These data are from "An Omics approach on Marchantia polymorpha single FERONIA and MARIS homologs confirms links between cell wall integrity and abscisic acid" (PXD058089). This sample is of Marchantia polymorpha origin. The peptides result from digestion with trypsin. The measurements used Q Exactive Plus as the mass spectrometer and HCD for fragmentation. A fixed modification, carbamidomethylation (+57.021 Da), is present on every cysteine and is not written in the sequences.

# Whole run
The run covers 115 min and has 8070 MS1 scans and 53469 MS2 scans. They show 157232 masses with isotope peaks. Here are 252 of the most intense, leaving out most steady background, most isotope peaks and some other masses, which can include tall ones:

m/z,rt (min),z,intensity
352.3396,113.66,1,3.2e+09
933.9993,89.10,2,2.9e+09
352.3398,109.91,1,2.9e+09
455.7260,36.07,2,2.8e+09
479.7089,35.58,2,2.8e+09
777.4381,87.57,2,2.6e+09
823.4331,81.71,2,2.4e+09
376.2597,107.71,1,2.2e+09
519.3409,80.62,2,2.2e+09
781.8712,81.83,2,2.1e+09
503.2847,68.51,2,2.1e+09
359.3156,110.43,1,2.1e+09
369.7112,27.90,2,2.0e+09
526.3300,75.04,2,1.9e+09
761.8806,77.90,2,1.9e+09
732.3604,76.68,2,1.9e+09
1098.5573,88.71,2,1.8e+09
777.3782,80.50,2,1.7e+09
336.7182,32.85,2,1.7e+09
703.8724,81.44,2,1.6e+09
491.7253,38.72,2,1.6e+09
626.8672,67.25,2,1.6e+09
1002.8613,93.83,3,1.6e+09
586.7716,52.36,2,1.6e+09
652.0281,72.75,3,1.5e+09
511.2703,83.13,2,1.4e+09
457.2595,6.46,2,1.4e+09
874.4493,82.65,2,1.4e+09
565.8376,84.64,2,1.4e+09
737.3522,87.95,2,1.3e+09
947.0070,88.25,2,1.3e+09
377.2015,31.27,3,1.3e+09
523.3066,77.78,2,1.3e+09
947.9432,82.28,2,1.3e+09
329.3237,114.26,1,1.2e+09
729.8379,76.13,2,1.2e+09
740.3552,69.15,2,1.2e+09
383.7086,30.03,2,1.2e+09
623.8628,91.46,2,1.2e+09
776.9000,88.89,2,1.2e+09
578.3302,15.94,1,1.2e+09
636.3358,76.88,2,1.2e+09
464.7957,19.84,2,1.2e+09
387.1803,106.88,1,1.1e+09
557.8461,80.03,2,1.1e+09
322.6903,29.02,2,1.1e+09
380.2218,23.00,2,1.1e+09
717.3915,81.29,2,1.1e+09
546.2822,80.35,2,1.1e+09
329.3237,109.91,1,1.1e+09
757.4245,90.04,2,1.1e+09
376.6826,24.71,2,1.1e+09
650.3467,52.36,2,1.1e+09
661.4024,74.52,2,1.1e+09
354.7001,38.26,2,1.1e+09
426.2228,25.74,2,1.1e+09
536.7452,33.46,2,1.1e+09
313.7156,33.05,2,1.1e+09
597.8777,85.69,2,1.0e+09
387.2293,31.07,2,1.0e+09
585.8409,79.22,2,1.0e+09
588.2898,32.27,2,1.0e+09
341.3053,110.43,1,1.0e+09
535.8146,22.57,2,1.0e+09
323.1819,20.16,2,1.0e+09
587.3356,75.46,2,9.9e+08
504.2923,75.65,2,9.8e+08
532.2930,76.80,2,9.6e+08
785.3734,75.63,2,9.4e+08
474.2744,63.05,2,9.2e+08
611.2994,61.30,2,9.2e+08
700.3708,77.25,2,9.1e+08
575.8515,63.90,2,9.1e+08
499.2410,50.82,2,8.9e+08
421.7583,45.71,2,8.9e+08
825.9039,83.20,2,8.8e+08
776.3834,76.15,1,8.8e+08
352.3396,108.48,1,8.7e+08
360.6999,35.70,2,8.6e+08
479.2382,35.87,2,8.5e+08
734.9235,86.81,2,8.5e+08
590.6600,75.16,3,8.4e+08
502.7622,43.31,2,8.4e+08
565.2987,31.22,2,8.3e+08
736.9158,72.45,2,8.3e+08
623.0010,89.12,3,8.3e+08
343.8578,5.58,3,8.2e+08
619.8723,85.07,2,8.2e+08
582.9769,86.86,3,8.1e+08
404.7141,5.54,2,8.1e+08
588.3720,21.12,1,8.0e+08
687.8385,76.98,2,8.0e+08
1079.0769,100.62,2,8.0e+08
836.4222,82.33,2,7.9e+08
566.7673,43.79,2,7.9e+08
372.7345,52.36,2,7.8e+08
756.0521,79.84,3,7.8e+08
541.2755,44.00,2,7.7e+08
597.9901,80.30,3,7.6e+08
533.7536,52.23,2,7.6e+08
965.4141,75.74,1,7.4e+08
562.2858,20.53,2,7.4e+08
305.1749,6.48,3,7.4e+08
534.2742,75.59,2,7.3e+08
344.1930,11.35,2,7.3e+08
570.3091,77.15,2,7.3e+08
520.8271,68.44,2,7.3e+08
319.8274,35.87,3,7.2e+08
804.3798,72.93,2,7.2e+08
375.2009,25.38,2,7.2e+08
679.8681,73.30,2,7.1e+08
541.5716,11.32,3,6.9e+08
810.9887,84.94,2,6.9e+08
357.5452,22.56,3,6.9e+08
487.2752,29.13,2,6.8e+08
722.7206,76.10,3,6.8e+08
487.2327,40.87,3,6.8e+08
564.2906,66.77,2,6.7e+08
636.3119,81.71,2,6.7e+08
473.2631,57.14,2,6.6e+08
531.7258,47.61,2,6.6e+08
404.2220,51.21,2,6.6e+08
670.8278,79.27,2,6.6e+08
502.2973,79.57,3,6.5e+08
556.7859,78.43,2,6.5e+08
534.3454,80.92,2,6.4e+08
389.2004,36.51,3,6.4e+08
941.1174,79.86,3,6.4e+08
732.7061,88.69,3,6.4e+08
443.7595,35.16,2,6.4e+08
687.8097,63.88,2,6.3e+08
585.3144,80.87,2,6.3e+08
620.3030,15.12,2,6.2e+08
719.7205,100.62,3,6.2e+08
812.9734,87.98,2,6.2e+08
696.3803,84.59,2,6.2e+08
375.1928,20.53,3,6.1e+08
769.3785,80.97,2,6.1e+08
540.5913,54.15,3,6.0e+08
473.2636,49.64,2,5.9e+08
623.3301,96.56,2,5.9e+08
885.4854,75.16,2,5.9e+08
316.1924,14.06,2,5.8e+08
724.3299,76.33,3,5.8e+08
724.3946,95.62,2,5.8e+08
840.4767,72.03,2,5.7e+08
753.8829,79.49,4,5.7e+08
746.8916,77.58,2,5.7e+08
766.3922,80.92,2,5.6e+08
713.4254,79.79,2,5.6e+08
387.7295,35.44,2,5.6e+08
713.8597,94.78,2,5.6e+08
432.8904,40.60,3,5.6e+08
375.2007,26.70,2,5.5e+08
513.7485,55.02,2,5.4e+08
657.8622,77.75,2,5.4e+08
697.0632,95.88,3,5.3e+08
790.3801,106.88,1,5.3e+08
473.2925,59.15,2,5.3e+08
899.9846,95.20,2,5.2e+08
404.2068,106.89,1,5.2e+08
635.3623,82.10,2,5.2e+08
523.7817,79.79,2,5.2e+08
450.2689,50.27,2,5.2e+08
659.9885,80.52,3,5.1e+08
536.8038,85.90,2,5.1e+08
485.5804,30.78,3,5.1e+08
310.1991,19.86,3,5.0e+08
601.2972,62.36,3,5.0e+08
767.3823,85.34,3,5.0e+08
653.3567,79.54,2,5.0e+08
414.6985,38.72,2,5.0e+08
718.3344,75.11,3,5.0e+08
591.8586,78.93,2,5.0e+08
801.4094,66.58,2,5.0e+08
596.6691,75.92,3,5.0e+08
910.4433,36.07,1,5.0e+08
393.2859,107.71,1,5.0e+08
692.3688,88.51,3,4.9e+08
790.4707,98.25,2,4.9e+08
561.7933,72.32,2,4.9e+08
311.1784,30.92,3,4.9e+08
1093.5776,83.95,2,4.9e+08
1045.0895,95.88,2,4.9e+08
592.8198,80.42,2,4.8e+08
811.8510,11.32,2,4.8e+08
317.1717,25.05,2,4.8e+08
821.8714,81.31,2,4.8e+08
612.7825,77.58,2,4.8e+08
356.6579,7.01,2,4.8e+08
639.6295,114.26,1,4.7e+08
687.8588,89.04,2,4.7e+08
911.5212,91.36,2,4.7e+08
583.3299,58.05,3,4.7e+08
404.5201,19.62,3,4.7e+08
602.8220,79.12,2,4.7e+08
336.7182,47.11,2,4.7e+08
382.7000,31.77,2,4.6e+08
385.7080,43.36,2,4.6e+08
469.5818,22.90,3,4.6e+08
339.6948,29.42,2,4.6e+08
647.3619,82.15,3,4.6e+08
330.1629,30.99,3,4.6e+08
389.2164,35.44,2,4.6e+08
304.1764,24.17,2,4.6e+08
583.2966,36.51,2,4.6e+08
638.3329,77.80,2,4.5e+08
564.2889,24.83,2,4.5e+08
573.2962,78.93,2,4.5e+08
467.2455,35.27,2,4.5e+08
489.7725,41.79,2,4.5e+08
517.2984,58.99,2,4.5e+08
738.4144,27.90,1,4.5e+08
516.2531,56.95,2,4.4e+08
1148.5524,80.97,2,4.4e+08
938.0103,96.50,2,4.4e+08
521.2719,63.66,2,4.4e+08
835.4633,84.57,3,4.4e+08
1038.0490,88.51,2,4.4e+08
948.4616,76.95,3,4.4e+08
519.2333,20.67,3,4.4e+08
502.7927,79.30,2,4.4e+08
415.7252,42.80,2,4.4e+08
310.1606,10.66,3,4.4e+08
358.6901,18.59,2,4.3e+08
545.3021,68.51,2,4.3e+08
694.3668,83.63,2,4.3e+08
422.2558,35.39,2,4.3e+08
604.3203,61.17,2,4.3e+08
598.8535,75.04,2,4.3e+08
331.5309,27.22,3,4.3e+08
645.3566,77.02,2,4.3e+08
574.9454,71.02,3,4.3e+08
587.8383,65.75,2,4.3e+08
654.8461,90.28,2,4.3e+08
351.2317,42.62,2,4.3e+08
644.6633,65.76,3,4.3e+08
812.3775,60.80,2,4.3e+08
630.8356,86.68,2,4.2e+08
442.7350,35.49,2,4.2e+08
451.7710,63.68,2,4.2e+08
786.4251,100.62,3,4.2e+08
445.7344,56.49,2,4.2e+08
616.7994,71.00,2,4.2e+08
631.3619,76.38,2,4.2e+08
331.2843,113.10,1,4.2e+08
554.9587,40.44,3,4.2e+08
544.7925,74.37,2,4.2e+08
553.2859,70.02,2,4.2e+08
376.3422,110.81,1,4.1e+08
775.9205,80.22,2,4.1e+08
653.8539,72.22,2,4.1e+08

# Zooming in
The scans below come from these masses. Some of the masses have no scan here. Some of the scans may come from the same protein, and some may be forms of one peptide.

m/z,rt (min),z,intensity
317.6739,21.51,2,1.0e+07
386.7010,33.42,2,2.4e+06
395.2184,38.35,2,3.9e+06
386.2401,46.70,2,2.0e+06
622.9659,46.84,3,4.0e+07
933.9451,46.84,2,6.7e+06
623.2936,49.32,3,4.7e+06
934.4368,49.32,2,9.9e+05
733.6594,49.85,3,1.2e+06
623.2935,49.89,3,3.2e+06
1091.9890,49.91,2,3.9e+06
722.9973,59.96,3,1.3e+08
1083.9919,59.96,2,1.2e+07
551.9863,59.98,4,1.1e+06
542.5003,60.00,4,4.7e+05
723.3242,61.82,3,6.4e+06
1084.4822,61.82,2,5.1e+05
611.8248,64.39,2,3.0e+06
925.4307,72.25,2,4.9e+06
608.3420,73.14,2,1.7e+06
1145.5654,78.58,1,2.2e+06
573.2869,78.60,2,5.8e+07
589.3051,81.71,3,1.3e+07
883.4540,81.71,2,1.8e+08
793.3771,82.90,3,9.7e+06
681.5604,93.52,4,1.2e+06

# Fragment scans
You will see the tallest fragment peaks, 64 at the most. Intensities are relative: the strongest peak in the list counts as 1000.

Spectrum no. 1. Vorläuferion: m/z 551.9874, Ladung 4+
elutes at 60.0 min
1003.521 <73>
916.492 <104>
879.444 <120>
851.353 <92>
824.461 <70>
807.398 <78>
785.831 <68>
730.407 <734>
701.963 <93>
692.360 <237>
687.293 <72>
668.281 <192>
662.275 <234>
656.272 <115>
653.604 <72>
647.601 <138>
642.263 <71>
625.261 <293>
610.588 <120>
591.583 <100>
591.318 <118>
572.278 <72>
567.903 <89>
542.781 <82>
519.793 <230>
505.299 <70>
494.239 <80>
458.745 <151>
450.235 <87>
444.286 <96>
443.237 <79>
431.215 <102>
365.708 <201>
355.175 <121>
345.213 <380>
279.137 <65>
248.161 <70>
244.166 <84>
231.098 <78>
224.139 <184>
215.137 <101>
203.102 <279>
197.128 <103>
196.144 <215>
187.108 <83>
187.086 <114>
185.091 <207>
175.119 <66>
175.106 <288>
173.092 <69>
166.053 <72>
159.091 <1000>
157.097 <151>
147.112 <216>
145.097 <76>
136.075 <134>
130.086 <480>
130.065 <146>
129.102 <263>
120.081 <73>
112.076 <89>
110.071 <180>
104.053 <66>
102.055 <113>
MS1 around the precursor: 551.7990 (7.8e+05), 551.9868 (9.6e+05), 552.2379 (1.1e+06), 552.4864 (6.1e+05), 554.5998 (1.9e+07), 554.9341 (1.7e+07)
Peak labels:
- y1 +R, 175.119
- y4 +NGP, 443.237
- y5 +E, 572.278
- y13^2, 785.831
- y14^2 +M, 851.353
- y14^3, 567.903
- y15^3 +A, 591.583
- y16^3 +T, 625.261
- y17^3 +E, 668.281
- y18^3 +T, 701.963
- b2 +TT, 203.102
- b2-H2O, 185.091
- a2, 175.106
- immonium E, 102.055
- immonium M, 104.053
- immonium H, 110.071
- immonium Y, 136.075
Likeliest peptide: TTETAMAIHPTYYDENGPR with a calcium ion in place of two protons (+37.947 Da); the site is not settled (90%)
Source protein: Uncharacterized protein (AXG93_2139s1310, A0A176WK98)

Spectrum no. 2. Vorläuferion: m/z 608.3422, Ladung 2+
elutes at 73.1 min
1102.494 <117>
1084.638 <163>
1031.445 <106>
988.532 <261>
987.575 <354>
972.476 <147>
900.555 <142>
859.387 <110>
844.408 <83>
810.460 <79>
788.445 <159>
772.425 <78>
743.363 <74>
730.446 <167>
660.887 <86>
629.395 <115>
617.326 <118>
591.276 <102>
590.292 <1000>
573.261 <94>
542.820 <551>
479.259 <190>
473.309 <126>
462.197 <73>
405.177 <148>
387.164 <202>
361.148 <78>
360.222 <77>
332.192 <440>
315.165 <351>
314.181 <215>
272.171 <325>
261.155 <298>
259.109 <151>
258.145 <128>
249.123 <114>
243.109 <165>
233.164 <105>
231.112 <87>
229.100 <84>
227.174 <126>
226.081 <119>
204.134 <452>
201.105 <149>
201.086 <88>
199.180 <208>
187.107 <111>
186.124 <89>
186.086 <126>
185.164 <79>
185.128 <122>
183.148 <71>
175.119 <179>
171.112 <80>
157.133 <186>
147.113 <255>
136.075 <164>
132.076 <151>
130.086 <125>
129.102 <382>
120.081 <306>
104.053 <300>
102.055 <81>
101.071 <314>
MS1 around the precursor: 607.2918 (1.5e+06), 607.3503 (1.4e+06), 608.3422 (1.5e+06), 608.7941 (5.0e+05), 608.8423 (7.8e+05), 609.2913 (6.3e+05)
Peak labels:
- y1 +K, 147.113
- y2 +N, 261.155
- y3 +V, 360.222
- y4 +L, 473.309
- y6 +GV, 629.395
- y7 +T, 730.446
- y9 +GL, 900.555
- y10 +S, 987.575
- y11 +P, 1084.638
- y11^2, 542.820
- b2 +MP, 229.100
- b8, 743.363
- y1-H2O, 129.102
- y1-NH3, 130.086
- a2, 201.105
- SGL internal, 258.145
- immonium M, 104.053
Likeliest peptide: MPSGLTGVLVNK (99%)
Source protein: Protease Do-like PDZ domain-containing protein (Mp_5g11110, A0AAF6BH62)

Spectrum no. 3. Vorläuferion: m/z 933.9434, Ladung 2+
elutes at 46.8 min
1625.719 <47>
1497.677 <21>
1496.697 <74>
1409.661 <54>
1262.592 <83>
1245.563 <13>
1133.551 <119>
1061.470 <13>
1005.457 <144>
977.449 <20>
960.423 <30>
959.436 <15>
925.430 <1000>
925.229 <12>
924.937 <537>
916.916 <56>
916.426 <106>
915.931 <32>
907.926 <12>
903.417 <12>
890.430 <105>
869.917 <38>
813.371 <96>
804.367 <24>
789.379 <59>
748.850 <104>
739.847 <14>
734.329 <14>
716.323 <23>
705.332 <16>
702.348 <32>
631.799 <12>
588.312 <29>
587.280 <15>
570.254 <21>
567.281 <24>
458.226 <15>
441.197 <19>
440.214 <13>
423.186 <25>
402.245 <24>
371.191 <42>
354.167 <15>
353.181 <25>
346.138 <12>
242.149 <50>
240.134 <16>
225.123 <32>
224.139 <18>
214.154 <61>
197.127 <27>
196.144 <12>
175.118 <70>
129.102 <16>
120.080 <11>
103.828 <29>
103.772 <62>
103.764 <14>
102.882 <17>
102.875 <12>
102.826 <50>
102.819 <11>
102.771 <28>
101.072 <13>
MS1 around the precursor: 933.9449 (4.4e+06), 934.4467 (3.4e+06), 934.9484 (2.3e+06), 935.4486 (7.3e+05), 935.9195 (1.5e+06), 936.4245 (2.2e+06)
Peak labels:
- y1 +R, 175.118
- y3 +NI, 402.245
- y5 +GE, 588.312
- y6 +N, 702.348
- y7 +S, 789.379
- y8 +T, 890.430
- y9 +D, 1005.457
- y10 +K, 1133.551
- y10^2, 567.281
- y11 +E, 1262.592
- y11^2, 631.799
- y12 +F, 1409.661
- y12^2, 705.332
- y13 +S, 1496.697
- y13^2, 748.850
- y14^2 +E, 813.371
- y15^2 +L, 869.917
- b2 +QL, 242.149
- b3 +E, 371.191
- b4 +S, 458.226
- b6 +FE, 734.329
- b8 +KD, 977.449
- y11-NH3, 1245.563
- y13-H2O^2, 739.847
- y14-H2O^2, 804.367
- b2-H2O, 224.139
- b2-NH3, 225.123
- b3-H2O, 353.181
- b3-NH3, 354.167
- b4-H2O, 440.214
- b4-NH3, 441.197
- b5-H2O, 587.280
- b6-H2O, 716.323
- b8-H2O, 959.436
- b8-NH3, 960.423
- b9-NH3, 1061.470
- a1, 101.072
- a2, 214.154
- precursor-H2O^2, 924.937
- precursor-NH3^2, 925.430
- immonium F, 120.080
Likeliest peptide: QLESFEKDTSNGENIR (99%)
Source protein: Uncharacterized protein (AXG93_2139s1310, A0A176WK98)

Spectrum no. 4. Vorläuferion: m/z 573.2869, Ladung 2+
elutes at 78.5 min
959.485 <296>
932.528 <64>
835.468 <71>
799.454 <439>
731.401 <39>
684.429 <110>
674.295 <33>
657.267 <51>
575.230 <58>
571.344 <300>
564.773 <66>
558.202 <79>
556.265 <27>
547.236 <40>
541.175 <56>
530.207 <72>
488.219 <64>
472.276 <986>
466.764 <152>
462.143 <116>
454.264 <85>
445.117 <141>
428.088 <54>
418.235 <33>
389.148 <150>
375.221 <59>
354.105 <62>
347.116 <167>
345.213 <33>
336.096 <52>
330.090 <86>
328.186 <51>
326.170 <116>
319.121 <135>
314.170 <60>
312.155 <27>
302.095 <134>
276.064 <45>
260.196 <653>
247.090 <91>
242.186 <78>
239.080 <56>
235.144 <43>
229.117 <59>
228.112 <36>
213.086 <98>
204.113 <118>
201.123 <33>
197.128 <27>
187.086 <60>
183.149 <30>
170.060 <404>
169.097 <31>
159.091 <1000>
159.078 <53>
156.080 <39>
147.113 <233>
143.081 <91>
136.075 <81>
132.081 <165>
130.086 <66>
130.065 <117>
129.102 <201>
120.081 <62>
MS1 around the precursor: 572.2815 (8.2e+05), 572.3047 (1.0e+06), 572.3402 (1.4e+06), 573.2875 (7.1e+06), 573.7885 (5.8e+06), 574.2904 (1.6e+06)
Peak labels:
- y1 +K, 147.113
- y2 +L, 260.196
- y3 +D, 375.221
- y4 +P, 472.276
- y5 +V, 571.344
- y6 +I, 684.429
- y7 +D, 799.454
- y8 +C, 959.485
- b2 +WC, 347.116
- b3 +D, 462.143
- b4 +I, 575.230
- b5 +V, 674.295
- y1-H2O, 129.102
- y1-NH3, 130.086
- y2-H2O, 242.186
- y4-H2O, 454.264
- a2, 319.121
- a4, 547.236
- precursor-NH3^2, 564.773
- VP internal, 197.128
- DI-CO internal, 201.123
- PD internal, 213.086
- DI internal, 229.117
- CD internal, 276.064
- VPD internal, 312.155
- PDL internal, 326.170
- DIV internal, 328.186
- CDI internal, 389.148
- CDIV internal, 488.219
- immonium W, 159.091
Likeliest peptide: WCDIVPDLK (99%)
Source protein: Uncharacterized protein (AXG93_2139s1310, A0A176WK98)

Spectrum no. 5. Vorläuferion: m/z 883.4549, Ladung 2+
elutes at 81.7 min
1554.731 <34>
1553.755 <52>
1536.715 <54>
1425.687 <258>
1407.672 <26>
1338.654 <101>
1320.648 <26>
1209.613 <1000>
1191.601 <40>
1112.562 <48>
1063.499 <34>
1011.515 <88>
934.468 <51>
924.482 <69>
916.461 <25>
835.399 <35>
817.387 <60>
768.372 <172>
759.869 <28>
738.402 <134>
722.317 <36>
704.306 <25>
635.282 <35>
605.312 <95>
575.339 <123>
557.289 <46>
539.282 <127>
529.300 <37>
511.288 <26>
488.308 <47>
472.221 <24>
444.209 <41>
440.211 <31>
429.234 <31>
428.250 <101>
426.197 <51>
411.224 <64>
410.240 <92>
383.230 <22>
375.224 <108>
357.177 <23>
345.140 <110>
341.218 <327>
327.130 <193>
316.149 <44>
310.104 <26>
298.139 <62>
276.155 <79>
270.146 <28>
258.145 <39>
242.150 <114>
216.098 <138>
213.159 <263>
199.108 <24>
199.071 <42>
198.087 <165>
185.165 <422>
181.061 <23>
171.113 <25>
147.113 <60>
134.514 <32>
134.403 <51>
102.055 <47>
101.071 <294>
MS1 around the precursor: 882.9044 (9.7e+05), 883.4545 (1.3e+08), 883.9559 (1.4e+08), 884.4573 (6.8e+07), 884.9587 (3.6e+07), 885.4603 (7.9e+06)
Peak labels:
- y1 +K, 147.113
- y2 +E, 276.155
- y3 +V, 375.224
- y4 +I, 488.308
- y5 +S, 575.339
- y6 +Y, 738.402
- y7 +W, 924.482
- y8 +S, 1011.515
- y9 +T, 1112.562
- y10 +P, 1209.613
- y10^2, 605.312
- y11 +E, 1338.654
- y12 +S, 1425.687
- y13 +Q, 1553.755
- b2 +VI, 213.159
- b3 +Q, 341.218
- b4 +S, 428.250
- b5 +E, 557.289
- y2-H2O, 258.145
- y10-H2O, 1191.601
- y11-H2O, 1320.648
- y12-H2O, 1407.672
- y13-NH3, 1536.715
- y13-H2O^2, 768.372
- b4-H2O, 410.240
- b4-NH3, 411.224
- b5-H2O, 539.282
- a2, 185.165
- a5, 529.300
- PT-CO internal, 171.113
- QS-H2O internal, 198.087
- PT internal, 199.108
- QS internal, 216.098
- IQ internal, 242.150
- QSE-H2O internal, 327.130
- QSE internal, 345.140
- SIVE internal, 429.234
- PTSW internal, 472.221
- PTSWY internal, 635.282
- PTSWYS internal, 722.317
- immonium Q, 101.071
- immonium E, 102.055
Likeliest peptide: VIQSEPTSWYSIVEK (99%)
Source protein: Uncharacterized protein (AXG93_2139s1310, A0A176WK98)

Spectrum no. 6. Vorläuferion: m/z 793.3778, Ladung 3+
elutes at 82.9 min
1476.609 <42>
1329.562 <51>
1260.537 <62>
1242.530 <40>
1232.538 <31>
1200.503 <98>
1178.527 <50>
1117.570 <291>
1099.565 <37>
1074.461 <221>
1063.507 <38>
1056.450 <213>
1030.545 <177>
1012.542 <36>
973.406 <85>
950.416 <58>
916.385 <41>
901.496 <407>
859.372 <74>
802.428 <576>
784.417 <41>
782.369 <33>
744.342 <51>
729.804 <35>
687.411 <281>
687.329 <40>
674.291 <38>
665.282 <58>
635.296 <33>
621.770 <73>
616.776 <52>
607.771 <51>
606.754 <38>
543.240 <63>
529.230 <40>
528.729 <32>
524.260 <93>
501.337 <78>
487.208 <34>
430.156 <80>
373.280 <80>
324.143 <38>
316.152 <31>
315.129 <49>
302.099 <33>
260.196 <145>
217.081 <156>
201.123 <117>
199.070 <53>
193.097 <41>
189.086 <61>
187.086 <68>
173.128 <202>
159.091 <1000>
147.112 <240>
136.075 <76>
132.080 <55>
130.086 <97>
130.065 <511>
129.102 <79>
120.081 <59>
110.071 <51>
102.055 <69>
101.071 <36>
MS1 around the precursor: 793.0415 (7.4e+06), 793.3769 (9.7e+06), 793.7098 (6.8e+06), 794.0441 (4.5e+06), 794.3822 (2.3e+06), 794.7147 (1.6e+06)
Peak labels:
- y1 +K, 147.112
- y2 +L, 260.196
- y3 +I, 373.280
- y4 +Q, 501.337
- y7 +DGE, 802.428
- y8 +V, 901.496
- y9 +E, 1030.545
- y10 +S, 1117.570
- b2 +TV, 201.123
- b4 +WH, 524.260
- b5 +Y, 687.329
- b6 +G, 744.342
- b7 +N[Deamidated], 859.372
- b8 +G, 916.385
- b9 +G, 973.406
- b9^2, 487.208
- b10 +T, 1074.461
- b11 +W, 1260.537
- b12^2 +S, 674.291
- b13 +E, 1476.609
- y1-H2O, 129.102
- y1-NH3, 130.086
- y7-H2O, 784.417
- y10-H2O, 1099.565
- b10-H2O, 1056.450
- b10-H2O^2, 528.729
- b11-H2O, 1242.530
- b11-H2O^2, 621.770
- b12-H2O, 1329.562
- b12-H2O^2, 665.282
- b13-H2O^2, 729.804
- a2, 173.128
- a11, 1232.538
- SE-CO internal, 189.086
- SE-H2O internal, 199.070
- SE internal, 217.081
- DGE internal, 302.099
- GEQ internal, 315.129
- SEV internal, 316.152
- WH internal, 324.143
- DGEQ internal, 430.156
- immonium Q, 101.071
- immonium E, 102.055
- immonium H, 110.071
- immonium Y, 136.075
- immonium W, 159.091
- b10-H2O^2 isotope, 529.230
Likeliest peptide: TVWHYGN[Deamidated]GGTWSEVDGEQILK selected as M+1 (90%)
Source protein: Uncharacterized protein (AXG93_2139s1310, A0A176WK98)

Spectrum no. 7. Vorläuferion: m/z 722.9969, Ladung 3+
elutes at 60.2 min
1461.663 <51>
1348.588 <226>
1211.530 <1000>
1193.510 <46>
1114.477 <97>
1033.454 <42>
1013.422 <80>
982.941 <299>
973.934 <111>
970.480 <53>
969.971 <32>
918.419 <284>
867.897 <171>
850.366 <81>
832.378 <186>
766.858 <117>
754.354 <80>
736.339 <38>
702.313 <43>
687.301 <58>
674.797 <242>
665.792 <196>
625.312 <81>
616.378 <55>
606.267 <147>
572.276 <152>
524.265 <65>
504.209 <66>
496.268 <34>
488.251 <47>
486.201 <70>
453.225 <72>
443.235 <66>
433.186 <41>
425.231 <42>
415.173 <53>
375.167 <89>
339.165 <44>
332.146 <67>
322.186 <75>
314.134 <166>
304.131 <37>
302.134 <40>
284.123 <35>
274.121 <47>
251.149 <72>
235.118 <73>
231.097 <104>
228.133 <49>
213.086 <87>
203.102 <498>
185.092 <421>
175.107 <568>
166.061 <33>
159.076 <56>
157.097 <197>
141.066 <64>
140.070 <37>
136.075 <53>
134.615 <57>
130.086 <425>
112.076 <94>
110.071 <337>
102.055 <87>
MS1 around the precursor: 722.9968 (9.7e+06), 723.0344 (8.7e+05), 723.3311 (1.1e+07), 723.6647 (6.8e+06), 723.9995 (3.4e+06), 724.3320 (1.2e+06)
Relative to scan 1, the neutral mass is about 37.95 Da lighter. Recurring here: that scan's b2, y4 and y5. Shifted by that mass, divided by the ion's charge: that scan's y13^2 to 766.858, y14^2 to 832.378.
Peak labels:
- y4, 443.235
- y5 +E, 572.276
- y6 +D, 687.301
- y7 +Y, 850.366
- y8 +Y, 1013.422
- y9 +T, 1114.477
- y10 +P, 1211.530
- y10^2, 606.267
- y11 +H, 1348.588
- y11^2, 674.797
- y12 +I, 1461.663
- y13^2 +A, 766.858
- y14^2 +M, 832.378
- y15^2 +A, 867.897
- y16^2 +T, 918.419
- y17^2 +E, 982.941
- b2 +TT, 203.102
- b3 +E, 332.146
- y10-H2O, 1193.510
- y11-H2O^2, 665.792
- y17-H2O^2, 973.934
- b2-H2O, 185.092
- b3-H2O, 314.134
- a2, 175.107
- TE-H2O internal, 213.086
- TE internal, 231.097
- HP internal, 235.118
- IH internal, 251.149
- AMA internal, 274.121
- ETA-H2O internal, 284.123
- ETA internal, 302.134
- TAM internal, 304.131
- AIH internal, 322.186
- TAMA internal, 375.167
- MAIH internal, 453.225
- immonium E, 102.055
- immonium H, 110.071
- immonium Y, 136.075
Likeliest peptide: TTETAMAIHPTYYDENGPR (99%)
Source protein: Uncharacterized protein (AXG93_2139s1310, A0A176WK98)

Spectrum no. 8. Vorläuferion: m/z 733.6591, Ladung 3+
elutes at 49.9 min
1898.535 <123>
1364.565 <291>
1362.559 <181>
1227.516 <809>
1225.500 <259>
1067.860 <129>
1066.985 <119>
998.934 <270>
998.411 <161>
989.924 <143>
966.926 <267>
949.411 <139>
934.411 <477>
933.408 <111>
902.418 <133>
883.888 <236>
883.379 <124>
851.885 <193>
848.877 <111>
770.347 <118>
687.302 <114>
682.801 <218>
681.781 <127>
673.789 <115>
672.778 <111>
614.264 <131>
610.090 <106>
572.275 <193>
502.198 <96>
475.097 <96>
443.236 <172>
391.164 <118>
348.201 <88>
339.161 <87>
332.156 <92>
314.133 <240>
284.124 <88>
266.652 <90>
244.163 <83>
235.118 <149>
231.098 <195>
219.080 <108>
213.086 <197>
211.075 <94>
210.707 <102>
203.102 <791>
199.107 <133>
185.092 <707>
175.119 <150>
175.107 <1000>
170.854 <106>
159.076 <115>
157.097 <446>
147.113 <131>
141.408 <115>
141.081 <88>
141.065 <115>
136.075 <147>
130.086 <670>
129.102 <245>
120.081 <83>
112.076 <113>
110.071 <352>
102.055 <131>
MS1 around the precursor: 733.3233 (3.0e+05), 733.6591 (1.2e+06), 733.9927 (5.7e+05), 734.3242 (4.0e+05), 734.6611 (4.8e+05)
Relative to scan 7, this peptide measures about 31.99 Da heavier. Recurring here: scan 7's b2, y4, y5 and y6. Shifted by that mass, divided by the ion's charge: that scan's y15^2 to 883.888, y16^2 to 934.411, y17^2 to 998.934.
Peak labels:
- y1 +R, 175.119
- y4 +NGP, 443.236
- y5 +E, 572.275
- y6 +D, 687.302
- y10, 1227.516
- y10^2, 614.264
- y11 +H, 1364.565
- y11^2, 682.801
- y15^2, 883.888
- y16^2 +T, 934.411
- y17^2 +E, 998.934
- b2 +TT, 203.102
- y11-H2O^2, 673.789
- y15-CH4SO^2, 851.885
- y16-CH4SO^2, 902.418
- y17-H2O^2, 989.924
- b2-H2O, 185.092
- b3-H2O, 314.133
- a2, 175.107
- TE-H2O internal, 213.086
- AM[Oxidation] internal, 219.080
- TE internal, 231.098
- TAM[Oxidation]A internal, 391.164
- immonium E, 102.055
- immonium H, 110.071
- immonium Y, 136.075
Likeliest peptide: TTETAM[Oxidation]AIHP[Oxidation]TYYDENGPR (70%)
Source protein: Uncharacterized protein (AXG93_2139s1310, A0A176WK98), if the peptide is right

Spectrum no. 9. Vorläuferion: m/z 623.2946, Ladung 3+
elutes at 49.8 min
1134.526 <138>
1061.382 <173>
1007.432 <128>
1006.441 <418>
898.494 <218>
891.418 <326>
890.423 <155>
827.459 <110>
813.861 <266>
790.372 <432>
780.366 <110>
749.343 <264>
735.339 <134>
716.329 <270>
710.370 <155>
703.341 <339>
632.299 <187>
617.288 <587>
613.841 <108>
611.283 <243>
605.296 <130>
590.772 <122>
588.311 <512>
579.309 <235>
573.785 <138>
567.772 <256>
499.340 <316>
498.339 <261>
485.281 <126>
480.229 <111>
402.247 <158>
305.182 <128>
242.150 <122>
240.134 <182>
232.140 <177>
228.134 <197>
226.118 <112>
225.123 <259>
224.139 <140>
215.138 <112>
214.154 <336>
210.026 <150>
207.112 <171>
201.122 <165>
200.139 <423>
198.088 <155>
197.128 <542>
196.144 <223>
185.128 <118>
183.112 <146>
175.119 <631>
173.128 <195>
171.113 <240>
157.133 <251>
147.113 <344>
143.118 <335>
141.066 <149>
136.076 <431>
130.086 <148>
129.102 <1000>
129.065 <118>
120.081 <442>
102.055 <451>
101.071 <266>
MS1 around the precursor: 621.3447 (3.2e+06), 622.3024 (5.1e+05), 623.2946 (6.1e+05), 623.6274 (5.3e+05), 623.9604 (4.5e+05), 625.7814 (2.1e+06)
Against scan 3, the neutral mass is about 0.99 Da heavier. The peaks in common include scan 3's b2, y1, y3 and y5. Moved by the same mass: scan 3's y6 to 703.341, y7 to 790.372, y8 to 891.418, y9 to 1006.441, y10 to 1134.526.
Peak labels:
- y1 +R, 175.119
- y3 +NI, 402.247
- y5 +GE, 588.311
- y6 +N[Deamidated], 703.341
- y7 +S, 790.372
- y8 +T, 891.418
- y9 +D, 1006.441
- y10 +K, 1134.526
- y10^2, 567.772
- y11^2 +E, 632.299
- y13^2 +SF, 749.343
- y14^2 +E, 813.861
- b2 +QL, 242.150
- b5 +ESF, 605.296
- b2-H2O, 224.139
- b2-NH3, 225.123
- b6-H2O, 716.329
- b8-H2O^2, 480.229
- a1, 101.071
- a2, 214.154
- precursor-H2O^3, 617.288
- NI-CO internal, 200.139
- NI internal, 228.134
- immonium E, 102.055
- immonium F, 120.081
Likeliest peptide: QLESFEKDTSN[Deamidated]GENIR (99%)
Source protein: Uncharacterized protein (AXG93_2139s1310, A0A176WK98)

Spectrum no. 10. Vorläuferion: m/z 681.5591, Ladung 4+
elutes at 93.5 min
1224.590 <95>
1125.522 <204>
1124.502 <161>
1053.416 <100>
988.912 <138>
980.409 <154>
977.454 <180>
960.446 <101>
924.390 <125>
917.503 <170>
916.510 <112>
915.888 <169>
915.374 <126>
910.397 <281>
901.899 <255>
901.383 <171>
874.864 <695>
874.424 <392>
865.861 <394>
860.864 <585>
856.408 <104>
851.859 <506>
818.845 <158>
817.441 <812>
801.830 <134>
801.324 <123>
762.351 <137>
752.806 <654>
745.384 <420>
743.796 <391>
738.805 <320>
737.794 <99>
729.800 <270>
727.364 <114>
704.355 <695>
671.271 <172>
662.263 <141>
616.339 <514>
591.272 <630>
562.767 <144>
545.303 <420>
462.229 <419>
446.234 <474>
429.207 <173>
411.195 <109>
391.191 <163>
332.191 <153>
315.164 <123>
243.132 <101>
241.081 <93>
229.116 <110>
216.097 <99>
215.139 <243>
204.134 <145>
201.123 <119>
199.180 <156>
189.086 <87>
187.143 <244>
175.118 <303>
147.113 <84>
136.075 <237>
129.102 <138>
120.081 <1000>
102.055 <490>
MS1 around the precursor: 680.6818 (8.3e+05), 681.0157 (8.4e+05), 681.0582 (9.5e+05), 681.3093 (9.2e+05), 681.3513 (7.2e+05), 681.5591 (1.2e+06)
Peak labels: no assignments
Likeliest peptide: unassigned
Seems to contain ions of: TLTEM[Oxidation]GITNFVILEATDR [z=3] - y1 175.118, b2 215.139, y3 391.191, y4 462.229, y5 591.272, y6 704.355, y7 817.441, y8 916.510, b9 977.454

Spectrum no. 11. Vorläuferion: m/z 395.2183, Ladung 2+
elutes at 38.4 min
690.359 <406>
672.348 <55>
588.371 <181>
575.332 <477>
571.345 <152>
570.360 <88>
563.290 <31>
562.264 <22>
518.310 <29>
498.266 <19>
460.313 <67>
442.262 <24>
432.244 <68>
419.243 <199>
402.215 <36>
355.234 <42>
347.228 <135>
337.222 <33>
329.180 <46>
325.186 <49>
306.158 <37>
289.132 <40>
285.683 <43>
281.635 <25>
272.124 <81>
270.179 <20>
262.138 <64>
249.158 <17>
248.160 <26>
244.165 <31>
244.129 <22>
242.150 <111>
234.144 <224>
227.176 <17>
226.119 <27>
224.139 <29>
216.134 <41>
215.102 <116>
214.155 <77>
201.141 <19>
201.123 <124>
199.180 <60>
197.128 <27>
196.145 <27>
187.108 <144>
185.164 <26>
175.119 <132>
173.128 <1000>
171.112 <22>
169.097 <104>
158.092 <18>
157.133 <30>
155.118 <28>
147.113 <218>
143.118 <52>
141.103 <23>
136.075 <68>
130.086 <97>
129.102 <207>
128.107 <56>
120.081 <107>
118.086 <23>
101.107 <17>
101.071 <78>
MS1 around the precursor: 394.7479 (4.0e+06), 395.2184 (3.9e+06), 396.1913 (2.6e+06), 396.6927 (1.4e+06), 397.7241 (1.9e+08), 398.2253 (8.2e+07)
Peak labels:
- y1 +R, 175.119
- y2 +M, 306.158
- y3 +L, 419.243
- y4 +V, 518.310
- y5 +G, 575.332
- y6 +D, 690.359
- b2 +VD, 215.102
- b3 +G, 272.124
- y1-NH3, 158.092
- y2-NH3, 289.132
- y3-NH3, 402.215
- y6-H2O, 672.348
- a2, 187.108
- a3, 244.129
- GVL internal, 270.179
Likeliest peptide: VDGVLMR (99%)
Source protein: TIP41-like protein (AXG93_1847s1060, A0A176VI90)

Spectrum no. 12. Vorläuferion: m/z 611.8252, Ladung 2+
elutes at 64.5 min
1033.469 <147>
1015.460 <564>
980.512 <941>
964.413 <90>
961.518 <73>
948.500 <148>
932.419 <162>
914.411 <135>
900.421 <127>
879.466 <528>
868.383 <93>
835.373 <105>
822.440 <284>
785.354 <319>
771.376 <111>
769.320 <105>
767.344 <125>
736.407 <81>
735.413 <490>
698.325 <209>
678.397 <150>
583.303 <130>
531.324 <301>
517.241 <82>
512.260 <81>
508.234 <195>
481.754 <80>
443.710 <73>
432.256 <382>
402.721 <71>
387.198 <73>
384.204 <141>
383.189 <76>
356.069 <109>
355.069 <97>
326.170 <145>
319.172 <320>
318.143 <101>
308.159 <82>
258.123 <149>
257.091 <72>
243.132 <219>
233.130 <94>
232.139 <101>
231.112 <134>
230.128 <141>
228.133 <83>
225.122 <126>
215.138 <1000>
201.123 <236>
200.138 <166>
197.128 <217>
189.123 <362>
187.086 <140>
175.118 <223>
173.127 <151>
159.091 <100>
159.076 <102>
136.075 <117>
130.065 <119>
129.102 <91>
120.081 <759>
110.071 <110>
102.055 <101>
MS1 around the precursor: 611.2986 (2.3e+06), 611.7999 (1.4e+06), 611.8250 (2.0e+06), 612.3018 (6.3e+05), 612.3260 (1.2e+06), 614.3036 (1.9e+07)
Peak labels:
- y1 +R, 175.118
- y2 +G, 232.139
- y3 +S, 319.172
- y4 +I, 432.256
- y5 +V, 531.324
- y6 +F, 678.397
- y7 +G, 735.413
- y8 +S, 822.440
- y9 +G, 879.466
- y10 +T, 980.512
- b2 +EI, 243.132
- y8-H2O^2, 402.721
- y10-H2O^2, 481.754
- b2-H2O, 225.122
- b3-H2O, 326.170
- b4-H2O, 383.189
- a1, 102.055
- a2, 215.138
- TG internal, 159.076
- IS-CO internal, 173.127
- IS internal, 201.123
- immonium F, 120.081
Likeliest peptide: EITGSGFVISGR (99%)
Source protein: Protease Do-like PDZ domain-containing protein (Mp_5g11110, A0AAF6BH62)

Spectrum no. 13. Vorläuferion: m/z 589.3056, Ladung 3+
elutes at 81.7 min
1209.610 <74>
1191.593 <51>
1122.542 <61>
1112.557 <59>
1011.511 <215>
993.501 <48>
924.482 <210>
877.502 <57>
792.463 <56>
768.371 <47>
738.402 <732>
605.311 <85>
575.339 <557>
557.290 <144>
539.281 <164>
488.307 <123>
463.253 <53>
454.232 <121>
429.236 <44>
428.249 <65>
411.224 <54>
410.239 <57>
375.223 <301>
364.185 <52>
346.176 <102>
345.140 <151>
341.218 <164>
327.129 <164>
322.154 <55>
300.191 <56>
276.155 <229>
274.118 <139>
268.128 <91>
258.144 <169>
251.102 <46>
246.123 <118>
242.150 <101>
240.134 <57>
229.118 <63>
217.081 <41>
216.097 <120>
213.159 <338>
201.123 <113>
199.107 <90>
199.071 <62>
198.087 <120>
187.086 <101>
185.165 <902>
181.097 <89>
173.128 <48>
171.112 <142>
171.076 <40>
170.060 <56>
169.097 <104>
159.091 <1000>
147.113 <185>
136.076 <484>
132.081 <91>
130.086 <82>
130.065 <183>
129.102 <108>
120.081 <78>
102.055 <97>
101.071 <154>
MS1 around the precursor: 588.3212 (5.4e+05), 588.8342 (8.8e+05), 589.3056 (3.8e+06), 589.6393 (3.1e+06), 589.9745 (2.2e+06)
Same neutral mass as scan 5, at another charge and at about the same time. Shared peaks include that scan's y4, y5, y6, y7, y8, y9, y10 and y10^2.
Peak labels:
- y1 +K, 147.113
- y2 +E, 276.155
- y3 +V, 375.223
- y4 +I, 488.307
- y5 +S, 575.339
- y6 +Y, 738.402
- y7 +W, 924.482
- y8 +S, 1011.511
- y9 +T, 1112.557
- y10 +P, 1209.610
- y10^2, 605.311
- b2 +VI, 213.159
- b3 +Q, 341.218
- b4 +S, 428.249
- b5 +E, 557.290
- y1-H2O, 129.102
- y1-NH3, 130.086
- y2-H2O, 258.144
- y7-NH3^2, 454.232
- y8-H2O, 993.501
- y10-H2O, 1191.593
- y13-H2O^2, 768.371
- b4-H2O, 410.239
- b4-NH3, 411.224
- b5-H2O, 539.281
- a2, 185.165
- PT-CO internal, 171.112
- SI-CO internal, 173.128
- PT-H2O internal, 181.097
- QS-H2O internal, 198.087
- SE-H2O internal, 199.071
- PT internal, 199.107
- SI internal, 201.123
- QS internal, 216.097
- SE internal, 217.081
- VE internal, 229.118
- IQ internal, 242.150
- SW-CO internal, 246.123
- YS internal, 251.102
- SW internal, 274.118
- SIV internal, 300.191
- QSE-H2O internal, 327.129
- QSE internal, 345.140
- YSI-H2O internal, 346.176
- YSI internal, 364.185
- SIVE internal, 429.236
- YSIV internal, 463.253
- immonium Q, 101.071
- immonium E, 102.055
- immonium Y, 136.076
- immonium W, 159.091
Likeliest peptide: VIQSEPTSWYSIVEK (99%)
Source protein: Uncharacterized protein (AXG93_2139s1310, A0A176WK98)

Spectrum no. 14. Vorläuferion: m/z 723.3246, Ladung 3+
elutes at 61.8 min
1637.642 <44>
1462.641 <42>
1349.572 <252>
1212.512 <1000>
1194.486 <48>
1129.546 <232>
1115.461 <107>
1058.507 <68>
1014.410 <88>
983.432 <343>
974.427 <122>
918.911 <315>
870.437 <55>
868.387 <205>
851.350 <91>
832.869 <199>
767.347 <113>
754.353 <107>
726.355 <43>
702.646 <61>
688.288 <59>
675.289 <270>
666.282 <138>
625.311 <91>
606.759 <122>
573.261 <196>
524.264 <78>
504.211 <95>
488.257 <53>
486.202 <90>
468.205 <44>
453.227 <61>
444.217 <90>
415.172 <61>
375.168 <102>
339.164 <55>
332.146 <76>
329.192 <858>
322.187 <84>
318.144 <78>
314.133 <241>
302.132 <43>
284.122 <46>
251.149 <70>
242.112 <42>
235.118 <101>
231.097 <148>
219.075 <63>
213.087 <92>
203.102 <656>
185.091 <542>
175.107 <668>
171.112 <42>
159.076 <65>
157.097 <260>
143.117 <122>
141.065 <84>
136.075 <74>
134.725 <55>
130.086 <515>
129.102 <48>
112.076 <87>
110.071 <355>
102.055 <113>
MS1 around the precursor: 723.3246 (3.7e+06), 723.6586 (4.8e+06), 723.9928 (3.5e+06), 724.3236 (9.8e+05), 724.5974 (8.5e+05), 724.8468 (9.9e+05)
Against scan 7, the neutral mass is about 0.98 Da heavier. The peaks in common include that scan's b2 and b3. Shifted by that mass: that scan's y4 to 444.217, y5 to 573.261, y6 to 688.288, y7 to 851.350, y8 to 1014.410.
Peak labels:
- y3 +GPR, 329.192
- y4 +N[Deamidated], 444.217
- y5 +E, 573.261
- y6 +D, 688.288
- y7 +Y, 851.350
- y8 +Y, 1014.410
- y9 +T, 1115.461
- y10 +P, 1212.512
- y10^2, 606.759
- y11 +H, 1349.572
- y11^2, 675.289
- y12 +I, 1462.641
- y13^2 +A, 767.347
- y14^2 +M, 832.869
- y15^2 +A, 868.387
- y16^2 +T, 918.911
- y17^2 +E, 983.432
- b2 +TT, 203.102
- b3 +E, 332.146
- y11-H2O^2, 666.282
- y17-H2O^2, 974.427
- b2-H2O, 185.091
- b3-H2O, 314.133
- a2, 175.107
- TE-H2O internal, 213.087
- TE internal, 231.097
- HP internal, 235.118
- IH internal, 251.149
- ETA-H2O internal, 284.122
- ETA internal, 302.132
- AIH internal, 322.187
- TAMA internal, 375.168
- MAIH internal, 453.227
- immonium E, 102.055
- immonium H, 110.071
- immonium Y, 136.075
Likeliest peptide: TTETAMAIHPTYYDEN[Deamidated]GPR (99%)
Source protein: Uncharacterized protein (AXG93_2139s1310, A0A176WK98)

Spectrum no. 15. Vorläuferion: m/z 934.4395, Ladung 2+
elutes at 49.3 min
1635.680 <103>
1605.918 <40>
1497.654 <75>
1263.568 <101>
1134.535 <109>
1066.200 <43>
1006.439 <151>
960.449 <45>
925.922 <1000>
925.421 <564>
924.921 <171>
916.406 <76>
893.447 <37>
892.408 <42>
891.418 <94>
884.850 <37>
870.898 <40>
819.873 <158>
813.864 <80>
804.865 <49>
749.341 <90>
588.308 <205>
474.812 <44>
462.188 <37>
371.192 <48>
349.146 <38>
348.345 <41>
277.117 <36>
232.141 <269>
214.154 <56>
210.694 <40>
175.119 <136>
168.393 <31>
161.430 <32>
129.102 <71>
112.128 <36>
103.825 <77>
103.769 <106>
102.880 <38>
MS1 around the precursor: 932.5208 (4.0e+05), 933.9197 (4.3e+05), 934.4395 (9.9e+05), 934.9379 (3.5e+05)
The same neutral mass as scan 9, at another charge and at about the same time. Recurring here: scan 9's y1, y5, y8, y9, y10, y13^2 and y14^2.
Peak labels:
- y1 +R, 175.119
- y5, 588.308
- y8 +TSN[Deamidated], 891.418
- y9 +D, 1006.439
- y10 +K, 1134.535
- y11 +E, 1263.568
- y13^2 +SF, 749.341
- y14^2 +E, 813.864
- b3 +QLE, 371.192
- y14-H2O^2, 804.865
- a2, 214.154
- precursor-H2O^2, 925.421
- precursor-NH3^2, 925.922
- FE internal, 277.117
Likeliest peptide: QLESFEKDTSN[Deamidated]GENIR (98%)
Source protein: Uncharacterized protein (AXG93_2139s1310, A0A176WK98)

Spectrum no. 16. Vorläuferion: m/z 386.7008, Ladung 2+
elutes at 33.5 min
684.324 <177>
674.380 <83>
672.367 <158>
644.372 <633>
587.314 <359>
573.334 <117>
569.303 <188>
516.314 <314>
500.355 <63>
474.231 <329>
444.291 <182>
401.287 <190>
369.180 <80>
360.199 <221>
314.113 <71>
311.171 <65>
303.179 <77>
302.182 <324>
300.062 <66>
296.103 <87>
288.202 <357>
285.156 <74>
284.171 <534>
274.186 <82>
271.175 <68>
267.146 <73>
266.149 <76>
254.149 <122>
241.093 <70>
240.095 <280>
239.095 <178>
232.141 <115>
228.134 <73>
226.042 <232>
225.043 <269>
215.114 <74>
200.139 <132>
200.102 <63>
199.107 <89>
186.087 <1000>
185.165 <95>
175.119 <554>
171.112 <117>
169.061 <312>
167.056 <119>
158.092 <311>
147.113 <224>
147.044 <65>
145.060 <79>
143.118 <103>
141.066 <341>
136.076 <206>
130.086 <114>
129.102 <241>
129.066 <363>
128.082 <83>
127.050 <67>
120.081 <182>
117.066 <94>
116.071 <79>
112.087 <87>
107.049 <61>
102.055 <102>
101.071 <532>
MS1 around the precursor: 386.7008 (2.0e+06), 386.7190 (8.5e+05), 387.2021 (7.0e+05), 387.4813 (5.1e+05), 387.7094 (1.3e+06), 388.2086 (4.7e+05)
Peak labels: no assignments
Likeliest peptide: none found

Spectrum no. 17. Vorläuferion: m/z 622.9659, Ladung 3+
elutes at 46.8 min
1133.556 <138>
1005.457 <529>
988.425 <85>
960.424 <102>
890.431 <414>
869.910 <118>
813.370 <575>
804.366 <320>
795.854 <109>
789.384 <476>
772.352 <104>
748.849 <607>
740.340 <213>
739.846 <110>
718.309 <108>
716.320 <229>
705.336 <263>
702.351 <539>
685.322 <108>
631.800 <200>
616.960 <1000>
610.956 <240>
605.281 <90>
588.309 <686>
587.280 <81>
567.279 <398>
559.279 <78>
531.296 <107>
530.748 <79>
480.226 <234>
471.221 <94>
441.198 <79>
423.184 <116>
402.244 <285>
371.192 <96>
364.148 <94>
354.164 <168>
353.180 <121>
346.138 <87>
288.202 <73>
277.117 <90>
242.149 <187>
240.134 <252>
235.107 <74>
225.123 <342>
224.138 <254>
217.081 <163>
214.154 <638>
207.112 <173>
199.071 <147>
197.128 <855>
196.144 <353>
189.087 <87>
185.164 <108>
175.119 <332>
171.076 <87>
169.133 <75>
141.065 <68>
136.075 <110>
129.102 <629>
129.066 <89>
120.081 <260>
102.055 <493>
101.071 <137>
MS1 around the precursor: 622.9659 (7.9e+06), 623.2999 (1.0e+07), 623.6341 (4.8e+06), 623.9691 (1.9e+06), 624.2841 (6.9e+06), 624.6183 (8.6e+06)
Same neutral mass as scan 3, in a different charge state and at about the same time. The peaks in common include that scan's y9, y10, y10^2, y11^2, y12^2, y13^2, y14^2 and y15^2.
Peak labels:
- y1 +R, 175.119
- y2 +I, 288.202
- y3 +N, 402.244
- y5 +GE, 588.309
- y6 +N, 702.351
- y7 +S, 789.384
- y8 +T, 890.431
- y9 +D, 1005.457
- y10 +K, 1133.556
- y10^2, 567.279
- y11^2 +E, 631.800
- y12^2 +F, 705.336
- y13^2 +S, 748.849
- y14^2 +E, 813.370
- y15^2 +L, 869.910
- b2 +QL, 242.149
- b3 +E, 371.192
- y6-NH3, 685.322
- y7-NH3, 772.352
- y9-NH3, 988.425
- y13-H2O^2, 739.846
- y13-NH3^2, 740.340
- y14-H2O^2, 804.366
- b2-H2O, 224.138
- b2-NH3, 225.123
- b3-H2O, 353.180
- b3-NH3, 354.164
- b4-NH3, 441.198
- b5-H2O, 587.280
- b6-H2O, 716.320
- b8-NH3, 960.424
- b8-H2O^2, 480.226
- b9-H2O^2, 530.748
- a1, 101.071
- a2, 214.154
- precursor-H2O^3, 616.960
- TS-H2O internal, 171.076
- TS internal, 189.087
- ES-H2O internal, 199.071
- SF-CO internal, 207.112
- ES internal, 217.081
- SF internal, 235.107
- FE internal, 277.117
- ESF-H2O internal, 346.138
- ESF internal, 364.148
- immonium E, 102.055
- immonium F, 120.081
Likeliest peptide: QLESFEKDTSNGENIR (99%)
Source protein: Uncharacterized protein (AXG93_2139s1310, A0A176WK98)

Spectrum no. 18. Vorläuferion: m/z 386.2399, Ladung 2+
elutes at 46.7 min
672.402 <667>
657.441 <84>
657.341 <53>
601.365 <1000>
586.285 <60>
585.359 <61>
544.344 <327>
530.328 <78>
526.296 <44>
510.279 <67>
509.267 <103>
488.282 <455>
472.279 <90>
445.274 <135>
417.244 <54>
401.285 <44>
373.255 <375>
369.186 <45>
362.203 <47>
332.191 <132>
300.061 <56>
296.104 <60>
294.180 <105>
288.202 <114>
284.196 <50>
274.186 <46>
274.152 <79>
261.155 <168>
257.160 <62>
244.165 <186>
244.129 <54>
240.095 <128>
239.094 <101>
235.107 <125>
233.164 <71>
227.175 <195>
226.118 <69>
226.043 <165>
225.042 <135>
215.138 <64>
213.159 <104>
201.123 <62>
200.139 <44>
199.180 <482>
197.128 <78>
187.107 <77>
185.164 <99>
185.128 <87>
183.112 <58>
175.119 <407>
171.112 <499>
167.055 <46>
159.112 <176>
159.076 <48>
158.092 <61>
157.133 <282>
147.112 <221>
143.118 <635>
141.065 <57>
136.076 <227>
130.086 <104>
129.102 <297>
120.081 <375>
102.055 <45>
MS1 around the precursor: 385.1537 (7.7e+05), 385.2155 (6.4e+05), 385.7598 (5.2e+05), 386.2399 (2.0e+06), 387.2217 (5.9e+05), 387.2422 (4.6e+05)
Peak labels:
- y1 +R, 175.119
- y2 +V, 274.186
- y3 +V, 373.255
- y4 +D, 488.282
- y5 +L, 601.365
- y6 +A, 672.402
- b2 +VA, 171.112
- b3 +L, 284.196
- y1-NH3, 158.092
- y2-NH3, 257.160
- a2, 143.118
- AL-CO internal, 157.133
- AL internal, 185.128
Likeliest peptide: VALDVVR (99%)
Source protein: BEACH domain-containing protein (AXG93_3932s1140, A0A176VHP2)

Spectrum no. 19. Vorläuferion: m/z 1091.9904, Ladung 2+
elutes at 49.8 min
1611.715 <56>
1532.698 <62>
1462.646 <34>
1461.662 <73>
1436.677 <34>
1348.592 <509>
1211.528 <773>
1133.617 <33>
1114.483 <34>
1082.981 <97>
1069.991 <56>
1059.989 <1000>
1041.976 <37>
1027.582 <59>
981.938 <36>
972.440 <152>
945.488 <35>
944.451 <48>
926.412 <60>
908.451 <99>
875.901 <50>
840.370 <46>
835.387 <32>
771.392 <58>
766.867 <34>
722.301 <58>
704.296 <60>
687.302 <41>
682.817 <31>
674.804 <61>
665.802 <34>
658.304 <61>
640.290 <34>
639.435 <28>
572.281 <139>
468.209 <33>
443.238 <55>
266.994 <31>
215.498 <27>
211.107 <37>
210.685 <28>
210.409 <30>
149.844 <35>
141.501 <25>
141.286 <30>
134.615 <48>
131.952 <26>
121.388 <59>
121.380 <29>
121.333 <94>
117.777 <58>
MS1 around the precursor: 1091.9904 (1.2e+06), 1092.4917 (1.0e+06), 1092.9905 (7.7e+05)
Against scan 7, this peptide measures about 16.00 Da heavier. The peaks in common include that scan's y5, y6, y9, y10, y11, y11^2, y12 and y13^2. Shifted by that mass, divided by the ion's charge: scan 7's y14^2 to 840.370, y15^2 to 875.901, y16^2 to 926.412.
Peak labels:
- y4, 443.238
- y5 +E, 572.281
- y6 +D, 687.302
- y9 +TYY, 1114.483
- y10 +P, 1211.528
- y11 +H, 1348.592
- y11^2, 674.804
- y12 +I, 1461.662
- y13 +A, 1532.698
- y13^2, 766.867
- y14^2 +M[Oxidation], 840.370
- y15^2 +A, 875.901
- y16^2 +T, 926.412
- b7, 722.301
- b8 +I, 835.387
- b9 +H, 972.440
- b14, 1611.715
- y11-H2O^2, 665.802
- y17-H2O^2, 981.938
- b7-H2O, 704.296
- b8-CH4SO, 771.392
- b9-CH4SO, 908.451
- b12-H2O^2, 658.304
- a9, 944.451
- precursor-CH4SO^2, 1059.989
- precursor-H2O^2, 1082.981
Likeliest peptide: TTETAM[Oxidation]AIHPTYYDENGPR (99%)
Source protein: Uncharacterized protein (AXG93_2139s1310, A0A176WK98)

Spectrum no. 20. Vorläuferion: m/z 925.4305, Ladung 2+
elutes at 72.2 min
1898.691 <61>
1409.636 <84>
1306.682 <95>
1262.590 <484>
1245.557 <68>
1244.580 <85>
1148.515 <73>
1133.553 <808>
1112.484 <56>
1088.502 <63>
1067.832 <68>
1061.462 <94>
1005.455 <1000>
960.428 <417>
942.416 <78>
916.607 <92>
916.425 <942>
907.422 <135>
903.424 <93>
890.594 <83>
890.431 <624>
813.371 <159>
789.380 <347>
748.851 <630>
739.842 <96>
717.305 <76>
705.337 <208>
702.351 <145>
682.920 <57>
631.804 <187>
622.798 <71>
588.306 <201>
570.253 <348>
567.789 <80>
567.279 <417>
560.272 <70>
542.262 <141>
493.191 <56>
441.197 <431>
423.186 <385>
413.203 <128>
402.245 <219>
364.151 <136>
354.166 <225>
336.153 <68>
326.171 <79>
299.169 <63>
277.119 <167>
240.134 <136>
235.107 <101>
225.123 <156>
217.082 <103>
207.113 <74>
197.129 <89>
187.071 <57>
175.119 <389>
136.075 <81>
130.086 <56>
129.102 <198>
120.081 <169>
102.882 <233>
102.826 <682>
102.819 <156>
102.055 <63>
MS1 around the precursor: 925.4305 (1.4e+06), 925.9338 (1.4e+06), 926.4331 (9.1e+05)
Relative to scan 3, the neutral mass is about 17.03 Da lighter. Shared peaks include scan 3's y9, y10, y10^2, y11, y11^2, y12^2, y13^2 and y14^2. Shifted by that mass: that scan's b2 to 225.123, b3 to 354.166, b4 to 441.197, b6 to 717.305, b8 to 960.428.
Peak labels:
- y1 +R, 175.119
- y3 +NI, 402.245
- y5 +GE, 588.306
- y6 +N, 702.351
- y7 +S, 789.380
- y8 +T, 890.431
- y9 +D, 1005.455
- y10 +K, 1133.553
- y10^2, 567.279
- y11 +E, 1262.590
- y11^2, 631.804
- y12^2 +F, 705.337
- y13^2 +S, 748.851
- y14^2 +E, 813.371
- b2 +[Gln->pyro-Glu]-QL, 225.123
- b3 +E, 354.166
- b4 +S, 441.197
- b6 +FE, 717.305
- b8 +KD, 960.428
- b10 +TS, 1148.515
- y11-H2O, 1244.580
- y11-NH3, 1245.557
- y11-H2O^2, 622.798
- y13-H2O^2, 739.842
- b2-H2O, 207.113
- b3-H2O, 336.153
- b4-H2O, 423.186
- b5-H2O, 570.253
- b8-H2O, 942.416
- a2, 197.129
- a3, 326.171
- a4, 413.203
- precursor-H2O^2, 916.425
- GE internal, 187.071
- ES internal, 217.082
- SF internal, 235.107
- FE internal, 277.119
- ESF internal, 364.151
- ESFE internal, 493.191
- immonium E, 102.055
- immonium F, 120.081
Likeliest peptide: [Gln->pyro-Glu]-QLESFEKDTSNGENIR (99%)
Source protein: Uncharacterized protein (AXG93_2139s1310, A0A176WK98)

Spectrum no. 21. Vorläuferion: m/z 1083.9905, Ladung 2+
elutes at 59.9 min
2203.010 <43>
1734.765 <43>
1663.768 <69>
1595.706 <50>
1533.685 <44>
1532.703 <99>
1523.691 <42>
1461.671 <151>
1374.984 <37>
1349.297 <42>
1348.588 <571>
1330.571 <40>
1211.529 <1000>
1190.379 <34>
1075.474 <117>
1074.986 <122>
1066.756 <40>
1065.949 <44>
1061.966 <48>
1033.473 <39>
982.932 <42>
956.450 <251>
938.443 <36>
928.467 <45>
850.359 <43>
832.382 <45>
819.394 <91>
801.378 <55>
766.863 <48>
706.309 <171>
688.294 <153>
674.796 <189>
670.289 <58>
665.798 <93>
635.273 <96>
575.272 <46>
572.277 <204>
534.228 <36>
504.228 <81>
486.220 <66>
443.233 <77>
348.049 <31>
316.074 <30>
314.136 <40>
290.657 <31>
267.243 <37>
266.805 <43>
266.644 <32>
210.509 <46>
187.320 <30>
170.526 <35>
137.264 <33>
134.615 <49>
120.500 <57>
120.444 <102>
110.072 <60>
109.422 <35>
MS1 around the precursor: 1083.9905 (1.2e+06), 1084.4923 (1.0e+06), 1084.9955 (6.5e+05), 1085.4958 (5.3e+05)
Same neutral mass as scan 7, at another charge and at about the same time. The peaks in common include that scan's y7, y10, y11, y11^2, y12, y13^2, y14^2 and y17^2.
Peak labels:
- y4, 443.233
- y5 +E, 572.277
- y7 +YD, 850.359
- y10 +PTY, 1211.529
- y11 +H, 1348.588
- y11^2, 674.796
- y12 +I, 1461.671
- y13 +A, 1532.703
- y13^2, 766.863
- y14 +M, 1663.768
- y14^2, 832.382
- y15 +A, 1734.765
- y17^2 +ET, 982.932
- y18^2 +T, 1033.473
- b5, 504.228
- b6 +M, 635.273
- b7 +A, 706.309
- b8 +I, 819.394
- b9 +H, 956.450
- b14, 1595.706
- y6-NH3, 670.289
- y11-H2O, 1330.571
- y11-H2O^2, 665.798
- b3-H2O, 314.136
- b5-H2O, 486.220
- b7-H2O, 688.294
- b8-H2O, 801.378
- b9-H2O, 938.443
- precursor-H2O^2, 1074.986
- precursor-NH3^2, 1075.474
- immonium H, 110.072
Likeliest peptide: TTETAMAIHPTYYDENGPR (99%)
Source protein: Uncharacterized protein (AXG93_2139s1310, A0A176WK98)

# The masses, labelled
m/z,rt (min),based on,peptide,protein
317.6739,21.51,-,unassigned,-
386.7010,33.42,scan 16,unassigned,-
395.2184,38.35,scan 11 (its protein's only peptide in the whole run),VDGVLMR,TIP41-like protein (A0A176VI90) (rests on one peptide)
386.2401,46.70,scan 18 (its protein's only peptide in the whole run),VALDVVR,BEACH domain-containing protein (A0A176VHP2) (rests on one peptide)
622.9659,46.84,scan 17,QLESFEKDTSNGENIR,Uncharacterized protein (A0A176WK98)
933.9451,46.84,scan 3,QLESFEKDTSNGENIR,Uncharacterized protein (A0A176WK98)
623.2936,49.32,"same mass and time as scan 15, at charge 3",QLESFEKDTSN[Deamidated]GENIR,Uncharacterized protein (A0A176WK98)
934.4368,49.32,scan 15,QLESFEKDTSN[Deamidated]GENIR,Uncharacterized protein (A0A176WK98)
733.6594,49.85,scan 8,TTETAM[Oxidation]AIHP[Oxidation]TYYDENGPR (uncertain),"Uncharacterized protein (A0A176WK98), if the peptide is right"
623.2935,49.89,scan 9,QLESFEKDTSN[Deamidated]GENIR,Uncharacterized protein (A0A176WK98)
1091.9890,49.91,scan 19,TTETAM[Oxidation]AIHPTYYDENGPR,Uncharacterized protein (A0A176WK98)
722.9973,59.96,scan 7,TTETAMAIHPTYYDENGPR,Uncharacterized protein (A0A176WK98)
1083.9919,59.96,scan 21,TTETAMAIHPTYYDENGPR,Uncharacterized protein (A0A176WK98)
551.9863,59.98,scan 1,"TTETAMAIHPTYYDENGPR plus a calcium ion in place of two protons (+37.947 Da), site not determined",Uncharacterized protein (A0A176WK98)
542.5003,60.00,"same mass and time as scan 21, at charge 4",TTETAMAIHPTYYDENGPR,Uncharacterized protein (A0A176WK98)
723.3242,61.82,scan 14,TTETAMAIHPTYYDEN[Deamidated]GPR,Uncharacterized protein (A0A176WK98)
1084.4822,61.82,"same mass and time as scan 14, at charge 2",TTETAMAIHPTYYDEN[Deamidated]GPR,Uncharacterized protein (A0A176WK98)
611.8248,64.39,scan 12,EITGSGFVISGR,Protease Do-like PDZ domain-containing protein (A0AAF6BH62)
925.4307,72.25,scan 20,[Gln->pyro-Glu]-QLESFEKDTSNGENIR,Uncharacterized protein (A0A176WK98)
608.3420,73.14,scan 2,MPSGLTGVLVNK,Protease Do-like PDZ domain-containing protein (A0AAF6BH62)
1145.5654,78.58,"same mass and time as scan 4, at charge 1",WCDIVPDLK,Uncharacterized protein (A0A176WK98)
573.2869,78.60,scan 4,WCDIVPDLK,Uncharacterized protein (A0A176WK98)
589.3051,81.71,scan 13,VIQSEPTSWYSIVEK,Uncharacterized protein (A0A176WK98)
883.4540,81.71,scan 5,VIQSEPTSWYSIVEK,Uncharacterized protein (A0A176WK98)
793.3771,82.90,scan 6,TVWHYGN[Deamidated]GGTWSEVDGEQILK selected as M+1,Uncharacterized protein (A0A176WK98)
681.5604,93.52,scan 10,unassigned,-

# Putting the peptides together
- Scans 1, 3, 4, 5, 6, 7, 9, 13, 14, 15, 17, 19, 20 and 21: 5 peptides of Uncharacterized protein (AXG93_2139s1310, A0A176WK98). These scans cover residues 9-44, 76-103 and 110-125 of its 159 residues. Scan 8 may belong here too.
- Scans 2 and 12: 2 peptides of Protease Do-like PDZ domain-containing protein (Mp_5g11110, A0AAF6BH62). These scans cover residues 200-211 and 397-408 of its 667 residues.